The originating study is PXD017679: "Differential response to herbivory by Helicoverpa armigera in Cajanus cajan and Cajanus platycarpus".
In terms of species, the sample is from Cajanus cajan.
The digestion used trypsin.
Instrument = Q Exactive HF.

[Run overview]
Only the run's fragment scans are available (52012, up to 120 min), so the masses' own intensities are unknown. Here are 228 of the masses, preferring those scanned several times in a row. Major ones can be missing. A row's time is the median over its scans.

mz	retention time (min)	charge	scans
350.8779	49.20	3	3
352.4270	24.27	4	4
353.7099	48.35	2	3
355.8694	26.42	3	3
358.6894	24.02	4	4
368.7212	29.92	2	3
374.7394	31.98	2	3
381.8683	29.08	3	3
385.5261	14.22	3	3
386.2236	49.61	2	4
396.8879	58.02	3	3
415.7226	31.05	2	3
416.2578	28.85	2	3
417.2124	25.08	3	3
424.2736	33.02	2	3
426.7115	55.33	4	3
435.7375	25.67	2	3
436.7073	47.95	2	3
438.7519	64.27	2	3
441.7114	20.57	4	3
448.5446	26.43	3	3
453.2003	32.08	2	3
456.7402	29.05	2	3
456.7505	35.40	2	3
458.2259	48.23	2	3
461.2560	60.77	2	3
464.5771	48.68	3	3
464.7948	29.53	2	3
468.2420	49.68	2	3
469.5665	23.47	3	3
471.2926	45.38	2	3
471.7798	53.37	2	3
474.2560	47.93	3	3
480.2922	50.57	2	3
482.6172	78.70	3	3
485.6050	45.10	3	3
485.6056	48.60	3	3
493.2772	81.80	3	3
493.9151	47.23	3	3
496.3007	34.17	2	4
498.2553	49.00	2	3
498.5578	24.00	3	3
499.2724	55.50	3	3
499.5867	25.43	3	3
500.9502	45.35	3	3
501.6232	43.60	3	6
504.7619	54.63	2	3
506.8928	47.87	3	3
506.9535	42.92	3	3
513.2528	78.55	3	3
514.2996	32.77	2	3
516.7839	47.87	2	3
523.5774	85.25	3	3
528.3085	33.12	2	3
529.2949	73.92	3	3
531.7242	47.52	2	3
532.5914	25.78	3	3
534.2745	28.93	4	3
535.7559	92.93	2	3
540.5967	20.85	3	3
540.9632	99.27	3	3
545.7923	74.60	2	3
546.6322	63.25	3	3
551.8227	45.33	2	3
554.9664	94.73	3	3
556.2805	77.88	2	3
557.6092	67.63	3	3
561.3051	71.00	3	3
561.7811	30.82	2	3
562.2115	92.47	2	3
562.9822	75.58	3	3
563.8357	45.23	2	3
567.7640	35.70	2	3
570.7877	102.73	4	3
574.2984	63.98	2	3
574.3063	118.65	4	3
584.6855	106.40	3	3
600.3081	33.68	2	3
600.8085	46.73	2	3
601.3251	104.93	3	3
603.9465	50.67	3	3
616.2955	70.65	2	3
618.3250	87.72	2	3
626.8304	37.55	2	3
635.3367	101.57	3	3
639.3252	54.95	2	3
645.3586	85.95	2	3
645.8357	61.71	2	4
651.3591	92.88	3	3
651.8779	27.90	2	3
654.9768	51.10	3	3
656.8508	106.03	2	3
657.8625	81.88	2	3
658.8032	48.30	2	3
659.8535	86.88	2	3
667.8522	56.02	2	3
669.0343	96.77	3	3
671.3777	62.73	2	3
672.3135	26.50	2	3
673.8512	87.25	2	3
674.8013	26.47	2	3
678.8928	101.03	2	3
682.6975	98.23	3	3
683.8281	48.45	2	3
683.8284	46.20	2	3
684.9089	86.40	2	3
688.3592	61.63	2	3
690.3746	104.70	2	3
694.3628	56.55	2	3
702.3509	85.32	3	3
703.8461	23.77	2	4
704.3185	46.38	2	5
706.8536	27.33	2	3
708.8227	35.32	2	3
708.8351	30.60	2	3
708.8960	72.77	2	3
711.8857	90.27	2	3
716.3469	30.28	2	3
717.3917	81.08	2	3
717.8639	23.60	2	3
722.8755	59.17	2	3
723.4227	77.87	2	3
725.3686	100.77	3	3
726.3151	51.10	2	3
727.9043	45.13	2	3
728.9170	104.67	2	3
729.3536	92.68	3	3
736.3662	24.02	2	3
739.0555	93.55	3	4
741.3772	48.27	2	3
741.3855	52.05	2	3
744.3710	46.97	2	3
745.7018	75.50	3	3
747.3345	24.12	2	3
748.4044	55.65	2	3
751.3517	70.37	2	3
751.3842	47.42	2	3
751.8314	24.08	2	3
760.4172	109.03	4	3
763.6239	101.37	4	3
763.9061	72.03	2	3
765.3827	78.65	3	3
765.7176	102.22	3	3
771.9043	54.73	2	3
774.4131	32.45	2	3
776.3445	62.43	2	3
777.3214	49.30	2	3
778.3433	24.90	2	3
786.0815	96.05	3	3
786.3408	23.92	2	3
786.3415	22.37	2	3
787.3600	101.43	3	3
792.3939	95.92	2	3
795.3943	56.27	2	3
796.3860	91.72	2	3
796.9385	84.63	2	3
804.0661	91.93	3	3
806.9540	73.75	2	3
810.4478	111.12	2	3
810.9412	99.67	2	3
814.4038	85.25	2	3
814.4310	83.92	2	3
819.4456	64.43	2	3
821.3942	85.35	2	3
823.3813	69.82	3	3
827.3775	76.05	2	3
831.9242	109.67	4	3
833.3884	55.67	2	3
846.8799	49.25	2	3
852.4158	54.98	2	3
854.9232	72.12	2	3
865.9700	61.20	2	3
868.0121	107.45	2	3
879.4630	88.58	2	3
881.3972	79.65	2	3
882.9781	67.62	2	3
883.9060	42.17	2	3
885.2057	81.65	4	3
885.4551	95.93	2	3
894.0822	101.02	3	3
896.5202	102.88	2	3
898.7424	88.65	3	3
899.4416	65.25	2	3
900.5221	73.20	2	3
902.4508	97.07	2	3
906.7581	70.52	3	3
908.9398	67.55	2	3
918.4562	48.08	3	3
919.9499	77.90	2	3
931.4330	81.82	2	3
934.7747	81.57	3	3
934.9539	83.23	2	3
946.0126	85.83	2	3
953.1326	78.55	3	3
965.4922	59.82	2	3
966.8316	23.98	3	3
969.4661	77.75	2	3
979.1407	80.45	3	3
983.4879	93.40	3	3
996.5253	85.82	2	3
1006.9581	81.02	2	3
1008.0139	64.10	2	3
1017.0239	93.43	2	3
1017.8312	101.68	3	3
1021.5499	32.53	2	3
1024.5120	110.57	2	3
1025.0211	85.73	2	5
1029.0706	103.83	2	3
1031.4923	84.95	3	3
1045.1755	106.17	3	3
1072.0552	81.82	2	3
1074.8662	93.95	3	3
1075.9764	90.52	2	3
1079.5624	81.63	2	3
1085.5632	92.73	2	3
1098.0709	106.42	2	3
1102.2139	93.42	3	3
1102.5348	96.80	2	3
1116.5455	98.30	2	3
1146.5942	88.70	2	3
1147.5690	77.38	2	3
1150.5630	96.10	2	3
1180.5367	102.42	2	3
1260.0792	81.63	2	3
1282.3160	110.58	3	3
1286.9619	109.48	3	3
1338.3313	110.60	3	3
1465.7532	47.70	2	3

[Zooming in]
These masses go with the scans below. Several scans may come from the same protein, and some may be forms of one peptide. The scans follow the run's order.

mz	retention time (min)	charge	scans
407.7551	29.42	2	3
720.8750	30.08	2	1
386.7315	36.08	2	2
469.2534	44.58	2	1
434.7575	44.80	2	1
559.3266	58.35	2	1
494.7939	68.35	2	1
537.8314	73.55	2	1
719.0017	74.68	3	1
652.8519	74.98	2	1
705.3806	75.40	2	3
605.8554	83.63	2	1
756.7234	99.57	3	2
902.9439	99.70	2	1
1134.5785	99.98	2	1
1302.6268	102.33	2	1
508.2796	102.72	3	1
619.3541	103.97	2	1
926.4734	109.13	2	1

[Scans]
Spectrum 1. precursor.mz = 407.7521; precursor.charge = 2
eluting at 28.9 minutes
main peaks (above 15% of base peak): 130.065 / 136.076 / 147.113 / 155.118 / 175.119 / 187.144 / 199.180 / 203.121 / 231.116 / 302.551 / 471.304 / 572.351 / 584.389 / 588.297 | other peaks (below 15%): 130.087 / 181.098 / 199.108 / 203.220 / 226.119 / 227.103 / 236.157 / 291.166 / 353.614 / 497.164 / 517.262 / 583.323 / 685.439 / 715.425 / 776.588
First choice: VMIPAKR
Assignment confidence: 0.98
Source protein: Momilactone A synthase (KK1_022329, A0A151TNR0)
Explained peaks:
- 471.304: y4+
- 175.119: y1+
- 203.121: a2+
- 231.116: b2+
- 584.389: y5+
- 715.425: y6+
- 236.157: y4++

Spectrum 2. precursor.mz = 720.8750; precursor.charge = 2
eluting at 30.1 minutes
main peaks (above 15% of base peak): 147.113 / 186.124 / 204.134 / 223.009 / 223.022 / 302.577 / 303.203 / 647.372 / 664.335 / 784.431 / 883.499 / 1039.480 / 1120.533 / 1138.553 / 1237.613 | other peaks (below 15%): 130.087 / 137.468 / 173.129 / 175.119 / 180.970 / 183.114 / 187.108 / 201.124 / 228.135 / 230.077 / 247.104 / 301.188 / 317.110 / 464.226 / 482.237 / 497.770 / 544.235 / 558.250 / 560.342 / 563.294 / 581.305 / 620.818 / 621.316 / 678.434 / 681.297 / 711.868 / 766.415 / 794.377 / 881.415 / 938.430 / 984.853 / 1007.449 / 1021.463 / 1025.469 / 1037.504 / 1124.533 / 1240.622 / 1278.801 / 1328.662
First choice: EYLSKMEKEVGK
Assignment confidence: 0.60
Source protein: Protein kinase C alpha type (KK1_017369, A0A151T719), if the peptide is right
Explained peaks:
- 204.134: y2+
- 303.203: y3+
- 1237.613: b10+
- 186.124: y2-H2O+
- 147.113: y1+
- 1120.533: b9-H2O+
- 1138.553: b9+
- 130.087: y1-NH3+
- 621.316: b5+
- 881.415: b7+
- 560.342: y5+
- 187.108: y2-NH3+
- 711.868: precursor-H2O++

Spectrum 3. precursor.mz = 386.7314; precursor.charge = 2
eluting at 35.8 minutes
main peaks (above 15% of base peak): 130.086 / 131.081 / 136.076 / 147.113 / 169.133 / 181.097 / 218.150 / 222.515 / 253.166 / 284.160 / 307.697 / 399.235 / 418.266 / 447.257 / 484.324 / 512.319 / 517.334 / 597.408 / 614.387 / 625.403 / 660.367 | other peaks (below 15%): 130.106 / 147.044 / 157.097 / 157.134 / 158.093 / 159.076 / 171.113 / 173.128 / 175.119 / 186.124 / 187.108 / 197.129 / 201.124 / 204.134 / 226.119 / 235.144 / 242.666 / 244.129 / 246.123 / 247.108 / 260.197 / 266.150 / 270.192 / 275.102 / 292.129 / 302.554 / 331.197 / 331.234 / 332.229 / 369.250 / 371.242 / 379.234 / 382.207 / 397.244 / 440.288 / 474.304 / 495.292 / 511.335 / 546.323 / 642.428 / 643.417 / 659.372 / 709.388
First choice: ASPVSLAK
Assignment confidence: 0.95
Source protein: Xaa-Pro aminopeptidase 1 (KK1_010477, A0A151TW44)
Explained peaks:
- 130.086: y1-NH3+
- 147.113: y1+
- 418.266: y4+
- 307.697: y6++
- 517.334: y5+
- 614.387: y6+
- 284.160: int. SPV
- 218.150: y2+
- 131.081: a2+
- 159.076: b2+
- 266.150: int. SPV-H2O
- 201.124: y2-NH3+
- 397.244: int. PVSL
- 331.234: y3+

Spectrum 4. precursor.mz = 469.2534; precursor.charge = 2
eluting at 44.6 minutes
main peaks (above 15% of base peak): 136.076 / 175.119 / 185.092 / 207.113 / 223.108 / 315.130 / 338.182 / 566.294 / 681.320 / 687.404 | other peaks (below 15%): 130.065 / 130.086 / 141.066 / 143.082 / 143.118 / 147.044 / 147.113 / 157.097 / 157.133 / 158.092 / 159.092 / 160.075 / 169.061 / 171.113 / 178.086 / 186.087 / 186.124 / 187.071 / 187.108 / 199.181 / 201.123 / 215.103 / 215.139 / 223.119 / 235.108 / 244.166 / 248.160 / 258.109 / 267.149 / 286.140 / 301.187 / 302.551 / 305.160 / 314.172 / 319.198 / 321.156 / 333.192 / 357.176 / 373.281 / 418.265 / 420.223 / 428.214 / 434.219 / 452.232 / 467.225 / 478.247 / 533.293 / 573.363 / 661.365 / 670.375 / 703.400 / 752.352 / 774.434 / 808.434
First choice: YAGLDVATK
Assignment confidence: 0.99
Source protein: Xaa-Pro aminopeptidase 1 (KK1_010477, A0A151TW44)
Explained peaks:
- 136.076: imm Y
- 207.113: a2+
- 147.113: y1+
- 130.086: y1-NH3+
- 703.400: y7+
- 774.434: y8+
- 301.187: y3-H2O+
- 286.140: int. GLD
- 235.108: b2+
- 267.149: y5++
- 319.198: y3+
- 357.176: int. AGLD
- 418.265: y4+
- 248.160: y2+
- 533.293: y5+
- 201.123: y4-NH3++

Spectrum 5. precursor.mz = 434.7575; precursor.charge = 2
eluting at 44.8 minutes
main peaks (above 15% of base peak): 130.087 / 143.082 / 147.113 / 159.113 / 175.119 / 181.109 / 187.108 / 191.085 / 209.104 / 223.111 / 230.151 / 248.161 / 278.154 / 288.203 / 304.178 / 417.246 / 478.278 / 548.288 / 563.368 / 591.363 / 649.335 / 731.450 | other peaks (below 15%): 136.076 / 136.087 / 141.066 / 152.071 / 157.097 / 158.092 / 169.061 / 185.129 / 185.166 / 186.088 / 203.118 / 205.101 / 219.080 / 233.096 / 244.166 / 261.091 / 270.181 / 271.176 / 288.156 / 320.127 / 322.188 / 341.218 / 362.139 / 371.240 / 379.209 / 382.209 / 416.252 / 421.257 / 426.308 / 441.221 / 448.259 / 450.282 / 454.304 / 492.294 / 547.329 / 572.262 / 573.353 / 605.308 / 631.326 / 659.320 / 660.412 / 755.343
First choice: HALVGLMK
Assignment confidence: 0.99
Source protein: Momilactone A synthase (KK1_022329, A0A151TNR0)
Explained peaks:
- 209.104: b2+
- 147.113: y1+
- 130.087: y1-NH3+
- 478.278: b5+
- 181.109: a2+
- 591.363: b6+
- 278.154: y2+
- 304.178: b3-H2O+
- 731.450: y7+
- 563.368: a6+
- 270.181: int. LVG
- 322.188: b3+
- 448.259: y4+
- 547.329: y5+
- 660.412: y6+
- 341.218: int. ALVG
- 421.257: b4+
- 450.282: a5+
- 573.353: b6-H2O+
Further peaks fit a co-eluting peptide: SMTMEIR [z=2] - y1+ 175.119, b2+ 219.080, y2+ 288.203, b3+ 320.127, y3+ 417.246, y4+ 548.288, y5+ 649.335

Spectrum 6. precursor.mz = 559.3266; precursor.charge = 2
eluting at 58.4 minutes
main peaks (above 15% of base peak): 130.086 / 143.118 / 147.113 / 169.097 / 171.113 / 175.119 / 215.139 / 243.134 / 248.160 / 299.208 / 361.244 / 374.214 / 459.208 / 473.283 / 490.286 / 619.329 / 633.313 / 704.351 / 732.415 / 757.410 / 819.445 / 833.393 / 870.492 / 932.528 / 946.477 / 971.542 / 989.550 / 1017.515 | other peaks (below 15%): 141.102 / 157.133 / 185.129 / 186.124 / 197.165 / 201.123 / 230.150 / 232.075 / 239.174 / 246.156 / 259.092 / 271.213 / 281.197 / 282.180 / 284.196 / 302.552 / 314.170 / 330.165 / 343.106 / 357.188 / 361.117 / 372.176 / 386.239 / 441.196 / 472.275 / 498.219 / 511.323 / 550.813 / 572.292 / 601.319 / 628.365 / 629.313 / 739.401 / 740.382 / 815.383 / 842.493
First choice: KELEEKLTK
Assignment confidence: 0.99
Source protein: Uncharacterized protein (KK1_030324, A0A151RZP3)
Explained peaks:
- 989.550: y8+
- 248.160: y2+
- 757.410: b6+
- 147.113: y1+
- 130.086: y1-NH3+
- 870.492: b7+
- 361.244: y3+
- 971.542: b8+
- 374.214: y6++
- 629.313: b5+
- 372.176: int. ELE
- 230.150: a2+
- 550.813: precursor-NH3++
- 739.401: b6-H2O+
- 842.493: y7-H2O+
- 740.382: b6-NH3+
- 601.319: a5+
- 472.275: int. EKLT
Further peaks fit a co-eluting peptide: VALEAC(+57.02)VQAR [z=2] - b2+ 171.113, y1+ 175.119, y2+ 246.156, b3+ 284.196, y4+ 473.283, y5+ 633.313, y6+ 704.351, y7+ 833.393, y8+ 946.477, y9+ 1017.515

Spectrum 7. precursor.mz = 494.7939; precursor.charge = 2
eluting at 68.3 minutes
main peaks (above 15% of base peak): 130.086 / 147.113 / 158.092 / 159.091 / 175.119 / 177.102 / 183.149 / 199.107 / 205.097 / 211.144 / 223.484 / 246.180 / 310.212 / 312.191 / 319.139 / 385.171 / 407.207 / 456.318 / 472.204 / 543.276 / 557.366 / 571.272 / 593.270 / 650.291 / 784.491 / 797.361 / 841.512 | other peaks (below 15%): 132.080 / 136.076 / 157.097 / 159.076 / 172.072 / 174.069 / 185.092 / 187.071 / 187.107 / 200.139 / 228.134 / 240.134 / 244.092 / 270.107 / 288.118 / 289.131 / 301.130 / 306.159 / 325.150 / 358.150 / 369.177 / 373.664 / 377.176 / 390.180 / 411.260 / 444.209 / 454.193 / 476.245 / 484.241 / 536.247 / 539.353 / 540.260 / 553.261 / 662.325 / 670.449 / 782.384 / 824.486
First choice: FGNLTPLVK
Assignment confidence: 0.99
Source protein: Xaa-Pro aminopeptidase 1 (KK1_010477, A0A151TW44)
Explained peaks:
- 456.318: y4+
- 205.097: b2+
- 841.512: y8+
- 177.102: a2+
- 557.366: y5+
- 246.180: y2+
- 130.086: y1-NH3+
- 319.139: b3+
- 310.212: int. PLV
- 784.491: y7+
- 147.113: y1+
- 312.191: int. LTP
- 301.130: b3-H2O+
- 411.260: int. TPLV
- 539.353: y5-H2O+
- 670.449: y6+
- 824.486: y8-NH3+
Further peaks fit a co-eluting peptide: SPTGEVIFGGETMR [z=3] - y1+ 175.119, b2+ 185.092, y2+ 306.159, y3+ 407.207, b5+ 472.204, y4+ 536.247, b6+ 571.272, y5+ 593.270, y6+ 650.291, y7+ 797.361

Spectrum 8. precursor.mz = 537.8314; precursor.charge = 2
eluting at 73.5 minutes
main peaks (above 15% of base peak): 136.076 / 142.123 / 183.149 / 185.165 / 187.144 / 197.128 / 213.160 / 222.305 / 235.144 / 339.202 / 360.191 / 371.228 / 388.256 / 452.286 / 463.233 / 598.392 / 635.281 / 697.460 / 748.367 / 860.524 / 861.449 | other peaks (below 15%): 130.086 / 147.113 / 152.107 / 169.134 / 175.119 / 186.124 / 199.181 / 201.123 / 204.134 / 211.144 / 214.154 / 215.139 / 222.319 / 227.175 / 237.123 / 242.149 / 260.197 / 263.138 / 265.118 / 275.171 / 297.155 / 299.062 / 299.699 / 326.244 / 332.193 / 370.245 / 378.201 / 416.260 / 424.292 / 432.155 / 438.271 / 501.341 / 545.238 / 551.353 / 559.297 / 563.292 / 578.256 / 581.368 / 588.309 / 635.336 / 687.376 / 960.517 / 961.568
First choice: LTYVPIQIK
Assignment confidence: 0.99
Source protein: Xaa-Pro aminopeptidase 1 (KK1_010477, A0A151TW44)
Explained peaks:
- 598.392: y5+
- 339.202: int. PIQ
- 136.076: imm Y
- 187.144: a2+
- 235.144: int. YV-CO
- 360.191: b3-H2O+
- 388.256: y3+
- 371.228: y3-NH3+
- 697.460: y6+
- 183.149: int. PI-CO
- 860.524: y7+
- 452.286: int. PIQI
- 197.128: b2-H2O+
- 237.123: int. TY-CO
- 370.245: y3-H2O+
- 211.144: int. PI
- 215.139: b2+
- 147.113: y1+
- 299.699: y5++
- 242.149: int. IQ
- 130.086: y1-NH3+
- 501.341: y4+
- 265.118: int. TY
- 260.197: y2+
- 961.568: y8+
- 438.271: int. VPIQ
- 263.138: int. YV
- 214.154: int. IQ-CO
- 581.368: y5-NH3+
- 378.201: b3+
Further peaks fit a co-eluting peptide: LVLLGDMGAGK [z=2] - y2+ 204.134, b2+ 213.160, y3+ 275.171, b3+ 326.244, y4+ 332.193, y5+ 463.233, y6+ 578.256, y7+ 635.281, y8+ 748.367, y9+ 861.449, y10+ 960.517

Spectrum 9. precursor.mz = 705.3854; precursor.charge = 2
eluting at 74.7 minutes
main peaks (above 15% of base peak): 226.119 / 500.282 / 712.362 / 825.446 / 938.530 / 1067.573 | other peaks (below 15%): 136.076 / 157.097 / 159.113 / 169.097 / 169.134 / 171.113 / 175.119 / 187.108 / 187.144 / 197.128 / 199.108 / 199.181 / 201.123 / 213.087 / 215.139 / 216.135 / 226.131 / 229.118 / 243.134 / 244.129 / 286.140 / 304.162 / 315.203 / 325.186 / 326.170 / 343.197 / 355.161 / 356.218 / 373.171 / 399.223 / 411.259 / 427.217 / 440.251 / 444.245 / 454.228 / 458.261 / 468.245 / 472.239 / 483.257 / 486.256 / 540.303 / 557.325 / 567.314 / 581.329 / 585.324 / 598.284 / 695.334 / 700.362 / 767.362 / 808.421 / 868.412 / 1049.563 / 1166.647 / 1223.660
First choice: VSGVEILPDPVER
Assignment confidence: 0.99
Source protein: Phosphatidylglycerol/phosphatidylinositol transfer protein (KK1_010277, A0A151TVM6)
Explained peaks:
- 500.282: y4+
- 712.362: y6+
- 1067.573: y9+
- 825.446: y7+
- 938.530: y8+
- 226.119: b3-H2O+
- 244.129: b3+
- 373.171: int. SGVE
- 175.119: y1+
- 315.203: a4+
- 483.257: y4-NH3+
- 472.239: b5+
- 286.140: int. GVE
- 1223.660: y11+
- 187.108: b2+
- 215.139: int. EI-CO
- 1049.563: y9-H2O+
- 229.118: int. VE
- 343.197: b4+
- 197.128: int. PV
- 157.097: int. GV
- 585.324: b6+
- 399.223: int. GVEI
- 216.135: a3+
- 169.097: b2-H2O+
- 243.134: int. EI
- 557.325: a6+
- 159.113: a2+
- 213.087: int. PD
- 444.245: a5+
- 454.228: b5-H2O+
- 567.314: b6-H2O+
- 304.162: y2+
- 1166.647: y10+
- 695.334: y6-NH3+
- 169.134: int. PV-CO
- 356.218: int. EIL
- 201.123: int. VE-CO
- 808.421: y7-NH3+
- 326.170: int. LPD
- 325.186: b4-H2O+
- 598.284: y5-NH3+

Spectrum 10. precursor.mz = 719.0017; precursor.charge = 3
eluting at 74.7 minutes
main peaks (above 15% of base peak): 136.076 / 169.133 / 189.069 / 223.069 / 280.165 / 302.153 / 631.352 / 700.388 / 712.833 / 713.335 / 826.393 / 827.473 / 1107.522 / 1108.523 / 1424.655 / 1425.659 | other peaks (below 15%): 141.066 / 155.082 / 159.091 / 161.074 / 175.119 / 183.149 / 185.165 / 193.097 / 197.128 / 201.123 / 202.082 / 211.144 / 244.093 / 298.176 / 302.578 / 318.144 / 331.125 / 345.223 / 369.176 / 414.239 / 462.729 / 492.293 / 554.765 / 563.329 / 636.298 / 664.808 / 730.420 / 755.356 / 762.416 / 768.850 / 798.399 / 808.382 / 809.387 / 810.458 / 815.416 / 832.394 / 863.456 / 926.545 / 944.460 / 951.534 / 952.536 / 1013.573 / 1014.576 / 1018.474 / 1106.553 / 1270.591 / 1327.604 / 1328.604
First choice: GMIVSNEPGYYEDHAFGIR
Assignment confidence: 0.99
Source protein: Xaa-Pro aminopeptidase 1 (KK1_010477, A0A151TW44)
Explained peaks:
- 700.388: y6+
- 1108.523: y9+ iso1
- 189.069: b2+
- 1107.522: y9+
- 712.833: y12++
- 136.076: imm Y
- 302.153: b3+
- 1424.655: y12+
- 944.460: y8+
- 815.416: y7+
- 175.119: y1+
- 161.074: a2+
- 345.223: y3+
- 318.144: int. PGY
- 492.293: y4+
- 563.329: y5+
- 1328.604: y11+ iso1
- 1327.604: y11+
- 1270.591: y10+
- 331.125: int. SNE

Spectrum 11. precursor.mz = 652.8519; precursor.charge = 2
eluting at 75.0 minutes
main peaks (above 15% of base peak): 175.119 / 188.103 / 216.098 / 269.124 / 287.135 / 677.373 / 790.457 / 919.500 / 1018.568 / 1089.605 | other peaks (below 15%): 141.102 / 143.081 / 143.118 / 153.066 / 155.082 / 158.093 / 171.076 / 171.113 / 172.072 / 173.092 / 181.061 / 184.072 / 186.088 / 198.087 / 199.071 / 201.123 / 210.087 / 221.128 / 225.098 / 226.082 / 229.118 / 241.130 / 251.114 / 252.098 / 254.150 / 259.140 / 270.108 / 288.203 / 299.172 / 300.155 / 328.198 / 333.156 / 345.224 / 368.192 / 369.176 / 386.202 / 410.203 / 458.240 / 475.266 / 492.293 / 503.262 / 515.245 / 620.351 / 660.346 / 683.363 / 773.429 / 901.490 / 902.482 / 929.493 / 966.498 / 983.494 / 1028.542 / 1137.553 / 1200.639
First choice: NTAVELGQFGIR
Assignment confidence: 0.99
Source protein: Momilactone A synthase (KK1_022329, A0A151TNR0)
Explained peaks:
- 919.500: y8+
- 216.098: b2+
- 1018.568: y9+
- 677.373: y6+
- 790.457: y7+
- 1089.605: y10+
- 287.135: b3+
- 269.124: b3-H2O+
- 188.103: a2+
- 175.119: y1+
- 198.087: b2-H2O+
- 199.071: b2-NH3+
- 901.490: y8-H2O+
- 492.293: y4+
- 345.224: y3+
- 475.266: y4-NH3+
- 143.118: int. AV-CO
- 620.351: y5+
- 270.108: b3-NH3+
- 171.113: int. AV
- 259.140: a3+
- 386.202: b4+
- 229.118: int. VE
- 186.088: int. GQ
- 328.198: y3-NH3+
- 173.092: int. TA
- 300.155: int. AVE
- 158.093: y1-NH3+
- 660.346: y6-NH3+
- 299.172: int. LGQ
- 288.203: y2+
- 201.123: int. VE-CO
- 773.429: y7-NH3+
- 369.176: b4-NH3+
- 368.192: b4-H2O+
- 515.245: b5+
- 333.156: int. GQF
- 155.082: int. TA-H2O

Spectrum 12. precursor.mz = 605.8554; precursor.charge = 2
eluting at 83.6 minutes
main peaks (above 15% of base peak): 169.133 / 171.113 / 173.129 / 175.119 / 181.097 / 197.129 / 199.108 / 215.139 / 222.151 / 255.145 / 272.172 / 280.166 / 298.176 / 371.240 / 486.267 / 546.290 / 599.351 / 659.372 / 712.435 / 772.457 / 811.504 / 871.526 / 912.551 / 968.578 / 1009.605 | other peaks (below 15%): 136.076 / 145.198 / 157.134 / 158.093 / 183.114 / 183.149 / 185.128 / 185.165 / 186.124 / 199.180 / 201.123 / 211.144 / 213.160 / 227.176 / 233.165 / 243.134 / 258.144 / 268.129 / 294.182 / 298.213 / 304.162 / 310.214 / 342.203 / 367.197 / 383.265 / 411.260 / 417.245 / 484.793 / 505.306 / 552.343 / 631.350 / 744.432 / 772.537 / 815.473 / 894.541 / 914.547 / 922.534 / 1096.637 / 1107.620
First choice: LEPVIIELER
Assignment confidence: 0.99
Source protein: 6PF-2-K/Fru-2,6-P2ASE liver isozyme (KK1_030804, A0A151RYA5)
Explained peaks:
- 772.457: y6+
- 968.578: y8+
- 659.372: y5+
- 871.526: y7+
- 175.119: y1+
- 215.139: a2+
- 546.290: y4+
- 243.134: b2+
- 310.214: int. PVI
- 417.245: y3+
- 484.793: y8++
- 552.343: b5+
- 158.093: y1-NH3+
- 304.162: y2+
Further peaks fit a co-eluting peptide: ALLVALANTGIR [z=2] - b2+ 185.128, b3+ 298.213, y6+ 631.350, y7+ 744.432, y8+ 815.473, y9+ 914.547

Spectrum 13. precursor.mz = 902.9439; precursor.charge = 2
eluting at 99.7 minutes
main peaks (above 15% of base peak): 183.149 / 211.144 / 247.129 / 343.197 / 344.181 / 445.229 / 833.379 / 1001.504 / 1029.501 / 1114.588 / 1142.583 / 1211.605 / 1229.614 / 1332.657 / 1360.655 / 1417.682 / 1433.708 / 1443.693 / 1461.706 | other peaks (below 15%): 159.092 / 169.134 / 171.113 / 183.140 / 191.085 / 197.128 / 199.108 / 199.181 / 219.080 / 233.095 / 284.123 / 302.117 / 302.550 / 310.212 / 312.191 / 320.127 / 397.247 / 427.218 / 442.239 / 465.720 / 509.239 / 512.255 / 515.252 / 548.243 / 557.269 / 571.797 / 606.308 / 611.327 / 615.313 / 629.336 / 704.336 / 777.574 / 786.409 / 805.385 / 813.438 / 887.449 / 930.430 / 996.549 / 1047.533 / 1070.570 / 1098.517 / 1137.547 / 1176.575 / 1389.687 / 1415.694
First choice: not identified

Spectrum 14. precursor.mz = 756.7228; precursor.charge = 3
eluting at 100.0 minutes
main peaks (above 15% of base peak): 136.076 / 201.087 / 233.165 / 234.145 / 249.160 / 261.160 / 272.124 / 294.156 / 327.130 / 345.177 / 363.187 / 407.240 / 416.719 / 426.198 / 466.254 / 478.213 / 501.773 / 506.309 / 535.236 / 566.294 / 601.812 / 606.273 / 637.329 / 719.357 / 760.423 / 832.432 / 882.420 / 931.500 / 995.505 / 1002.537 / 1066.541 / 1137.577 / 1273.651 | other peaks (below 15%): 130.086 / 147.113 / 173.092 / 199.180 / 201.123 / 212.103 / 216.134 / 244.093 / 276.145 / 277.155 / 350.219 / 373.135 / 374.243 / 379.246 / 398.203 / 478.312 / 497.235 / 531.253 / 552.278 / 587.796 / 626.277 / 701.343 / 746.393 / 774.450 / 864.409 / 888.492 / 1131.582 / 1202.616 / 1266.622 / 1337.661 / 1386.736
First choice: GVHLVPNDVAEAALYLAGDESK
Assignment confidence: 0.99
Source protein: Momilactone A synthase (KK1_022329, A0A151TNR0)
Explained peaks:
- 882.420: y8+
- 606.273: y6+
- 535.236: y5+
- 506.309: b5+
- 832.432: b8+
- 719.357: y7+
- 407.240: b4+
- 327.130: int. PND
- 501.773: b10++
- 931.500: b9+
- 995.505: y9+
- 201.087: int. AE
- 234.145: y2+
- 466.254: b9++
- 566.294: b11++
- 294.156: b3+
- 601.812: b12++
- 416.719: b8++
- 136.076: imm Y
- 1066.541: y10+
- 1002.537: b10+
- 345.177: y3-H2O+
- 363.187: y3+
- 1273.651: b13+
- 249.160: int. LY-CO
- 272.124: int. AEA
- 637.329: b13++
- 1137.577: y11+
- 478.213: y4+
- 426.198: int. VPND
- 277.155: int. LY
- 147.113: y1+
- 212.103: int. PN
- 626.277: int. PNDVAE
- 478.312: a5+
- 1337.661: y13+
- 244.093: int. AGD
- 1131.582: b11+
- 1386.736: b14+
- 1266.622: y12+
- 130.086: y1-NH3+
- 864.409: y8-H2O+
- 379.246: a4+
- 373.135: int. AGDE
- 350.219: int. VHL
- 173.092: y3-H2O++
- 1202.616: b12+
- 276.145: b3-H2O+
- 701.343: y7-H2O+
- 497.235: int. PNDVA
- 216.134: y2-H2O+

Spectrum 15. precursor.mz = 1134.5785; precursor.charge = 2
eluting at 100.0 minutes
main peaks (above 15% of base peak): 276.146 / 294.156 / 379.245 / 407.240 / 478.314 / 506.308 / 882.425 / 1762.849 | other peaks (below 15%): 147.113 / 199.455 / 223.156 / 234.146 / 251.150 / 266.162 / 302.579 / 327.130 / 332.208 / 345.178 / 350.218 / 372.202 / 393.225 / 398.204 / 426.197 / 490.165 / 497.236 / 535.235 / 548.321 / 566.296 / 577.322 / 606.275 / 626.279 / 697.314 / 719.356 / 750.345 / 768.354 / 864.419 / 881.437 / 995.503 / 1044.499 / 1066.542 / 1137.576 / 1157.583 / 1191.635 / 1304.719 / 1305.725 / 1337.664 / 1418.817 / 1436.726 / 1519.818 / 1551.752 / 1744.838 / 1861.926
Same neutral mass as scan 14, at another charge and at about the same time. Shared peaks include that scan's y5+, y6+, y7+, y8+, y9+, y10+, y11+ and y13+.
First choice: GVHLVPNDVAEAALYLAGDESK
Assignment confidence: 0.99
Source protein: Momilactone A synthase (KK1_022329, A0A151TNR0)
Explained peaks:
- 294.156: b3+
- 407.240: b4+
- 1762.849: y17+
- 506.308: b5+
- 276.146: b3-H2O+
- 379.245: a4+
- 478.314: a5+
- 882.425: y8+
- 719.356: y7+
- 995.503: y9+
- 606.275: y6+
- 535.235: y5+
- 1861.926: y18+
- 1137.576: y11+
- 1066.542: y10+
- 251.150: int. HL
- 350.218: int. VHL
- 234.146: y2+
- 1436.726: y14+
- 327.130: int. PND
- 426.197: int. VPND
- 1744.838: y17-H2O+
- 223.156: int. HL-CO
- 497.236: int. PNDVA
- 345.178: y3-H2O+
- 1337.664: y13+
- 626.279: int. PNDVAE
- 266.162: a3+
- 147.113: y1+
- 1551.752: y15+
- 566.296: b11++

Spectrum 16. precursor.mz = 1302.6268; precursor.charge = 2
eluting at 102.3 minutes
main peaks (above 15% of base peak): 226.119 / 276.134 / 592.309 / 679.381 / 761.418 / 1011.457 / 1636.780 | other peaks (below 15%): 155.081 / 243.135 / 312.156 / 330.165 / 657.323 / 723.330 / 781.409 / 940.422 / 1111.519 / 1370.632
First choice: LESYFQSIPGIQMVAC(+57.02)STPYNAK
Assignment confidence: 0.90
Source protein: pyruvate dehydrogenase (acetyl-transferring) (KK1_040793, A0A151R638)
Explained peaks:
- 1636.780: y15+
- 592.309: y5+
- 1011.457: y9+
- 276.134: int. FQ
- 312.156: b3-H2O+
- 940.422: y8+
- 155.081: int. PG
- 243.135: b2+
- 330.165: b3+

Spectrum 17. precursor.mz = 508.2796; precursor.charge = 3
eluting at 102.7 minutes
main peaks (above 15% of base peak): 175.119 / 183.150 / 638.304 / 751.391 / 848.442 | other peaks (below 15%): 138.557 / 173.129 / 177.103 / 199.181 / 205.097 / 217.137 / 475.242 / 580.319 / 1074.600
First choice: FGMILLPIYYHR
Assignment confidence: 0.99
Source protein: O-acyltransferase WSD1 (KK1_033374, A0A151RRD8)
Explained peaks:
- 848.442: y6+
- 638.304: y4+
- 175.119: y1+
- 751.391: y5+
- 1074.600: y8+
- 475.242: y3+
- 205.097: b2+
- 177.103: a2+

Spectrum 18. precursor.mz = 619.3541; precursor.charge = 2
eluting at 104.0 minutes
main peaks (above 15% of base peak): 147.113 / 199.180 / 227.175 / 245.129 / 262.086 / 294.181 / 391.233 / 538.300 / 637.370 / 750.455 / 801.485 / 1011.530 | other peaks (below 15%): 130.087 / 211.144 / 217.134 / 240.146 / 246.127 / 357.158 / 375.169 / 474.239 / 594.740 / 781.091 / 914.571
First choice: LLTC(+57.02)IVFPFK
Assignment confidence: 0.99
Source protein: Phosphatidylglycerol/phosphatidylinositol transfer protein (KK1_010277, A0A151TVM6)
Explained peaks:
- 391.233: y3+
- 199.180: a2+
- 1011.530: y8+
- 538.300: y4+
- 227.175: b2+
- 262.086: int. TC(+57.02)
- 637.370: y5+
- 294.181: y2+
- 147.113: y1+
- 245.129: int. FP
- 750.455: y6+
- 217.134: int. FP-CO
- 474.239: int. TC(+57.02)IV
- 375.169: int. LTC(+57.02)
- 130.087: y1-NH3+
- 357.158: int. LTC(+57.02)-H2O

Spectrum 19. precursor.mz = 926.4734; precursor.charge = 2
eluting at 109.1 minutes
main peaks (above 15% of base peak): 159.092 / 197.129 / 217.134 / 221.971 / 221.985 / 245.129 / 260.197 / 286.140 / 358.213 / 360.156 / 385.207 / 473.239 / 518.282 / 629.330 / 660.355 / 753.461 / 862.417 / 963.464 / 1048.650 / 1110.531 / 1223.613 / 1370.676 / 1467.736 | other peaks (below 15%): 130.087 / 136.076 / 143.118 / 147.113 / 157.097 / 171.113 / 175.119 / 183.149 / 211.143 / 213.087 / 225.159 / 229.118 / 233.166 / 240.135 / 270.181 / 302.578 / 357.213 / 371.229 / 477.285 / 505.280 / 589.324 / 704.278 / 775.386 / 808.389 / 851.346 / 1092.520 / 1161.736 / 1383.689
First choice: VGIDPFLFTSDAAEELK
Assignment confidence: 0.99
Source protein: Xaa-Pro aminopeptidase 1 (KK1_010477, A0A151TW44)
Explained peaks:
- 1110.531: y10+
- 963.464: y9+
- 245.129: int. PF
- 1467.736: y13+
- 1223.613: y11+
- 385.207: b4+
- 217.134: int. PF-CO
- 862.417: y8+
- 660.355: y6+
- 358.213: int. PFL
- 360.156: int. DPF
- 1370.676: y12+
- 286.140: int. GID
- 473.239: int. IDPF
- 518.282: y4+
- 629.330: b6+
- 260.197: y2+
- 589.324: y5+
- 147.113: y1+
- 143.118: int. GI-CO
- 1092.520: y10-H2O+
- 157.097: b2+
- 270.181: b3+
- 371.229: y3-H2O+
- 213.087: int. DP
- 775.386: y7+
- 229.118: int. ID
- 130.087: y1-NH3+
- 505.280: int. PFLF
- 171.113: int. GI
- 357.213: a4+

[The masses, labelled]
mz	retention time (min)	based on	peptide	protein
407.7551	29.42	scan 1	VMIPAKR	Momilactone A synthase (A0A151TNR0)
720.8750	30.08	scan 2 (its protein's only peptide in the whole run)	EYLSKMEKEVGK (uncertain)	Protein kinase C alpha type (A0A151T719), if the peptide is right (rests on one peptide)
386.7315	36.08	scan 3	ASPVSLAK	Xaa-Pro aminopeptidase 1 (A0A151TW44)
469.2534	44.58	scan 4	YAGLDVATK	Xaa-Pro aminopeptidase 1 (A0A151TW44)
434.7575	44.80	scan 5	HALVGLMK	Momilactone A synthase (A0A151TNR0)
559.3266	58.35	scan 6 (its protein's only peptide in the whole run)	KELEEKLTK	Uncharacterized protein (A0A151RZP3) (rests on one peptide)
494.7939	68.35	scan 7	FGNLTPLVK	Xaa-Pro aminopeptidase 1 (A0A151TW44)
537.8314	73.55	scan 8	LTYVPIQIK	Xaa-Pro aminopeptidase 1 (A0A151TW44)
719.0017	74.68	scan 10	GMIVSNEPGYYEDHAFGIR	Xaa-Pro aminopeptidase 1 (A0A151TW44)
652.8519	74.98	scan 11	NTAVELGQFGIR	Momilactone A synthase (A0A151TNR0)
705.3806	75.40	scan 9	VSGVEILPDPVER	Phosphatidylglycerol/phosphatidylinositol transfer protein (A0A151TVM6)
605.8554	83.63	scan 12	LEPVIIELER	6PF-2-K/Fru-2,6-P2ASE liver isozyme (A0A151RYA5)
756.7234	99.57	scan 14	GVHLVPNDVAEAALYLAGDESK	Momilactone A synthase (A0A151TNR0)
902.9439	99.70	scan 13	unlabelled	-
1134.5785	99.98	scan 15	GVHLVPNDVAEAALYLAGDESK	Momilactone A synthase (A0A151TNR0)
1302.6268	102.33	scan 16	LESYFQSIPGIQMVAC(+57.02)STPYNAK	pyruvate dehydrogenase (acetyl-transferring) (A0A151R638)
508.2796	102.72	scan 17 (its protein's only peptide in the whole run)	FGMILLPIYYHR	O-acyltransferase WSD1 (A0A151RRD8) (rests on one peptide)
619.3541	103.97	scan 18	LLTC(+57.02)IVFPFK	Phosphatidylglycerol/phosphatidylinositol transfer protein (A0A151TVM6)
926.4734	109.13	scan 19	VGIDPFLFTSDAAEELK	Xaa-Pro aminopeptidase 1 (A0A151TW44)

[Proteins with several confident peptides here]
- Scans 1, 5, 11, 14 and 15: 4 peptides of Momilactone A synthase (KK1_022329, A0A151TNR0). These scans cover residues 44-50, 76-95 and 129-150 of its 177 residues.
- Scans 3, 4, 7, 8, 10 and 19: 6 peptides of Xaa-Pro aminopeptidase 1 (KK1_010477, A0A151TW44). These scans cover residues 177-193, 235-243, 392-399, 589-616 and 643-651 of its 701 residues.
- Scans 9 and 18: 2 peptides of Phosphatidylglycerol/phosphatidylinositol transfer protein (KK1_010277, A0A151TVM6). These scans cover residues 49-61 and 145-154 of its 164 residues.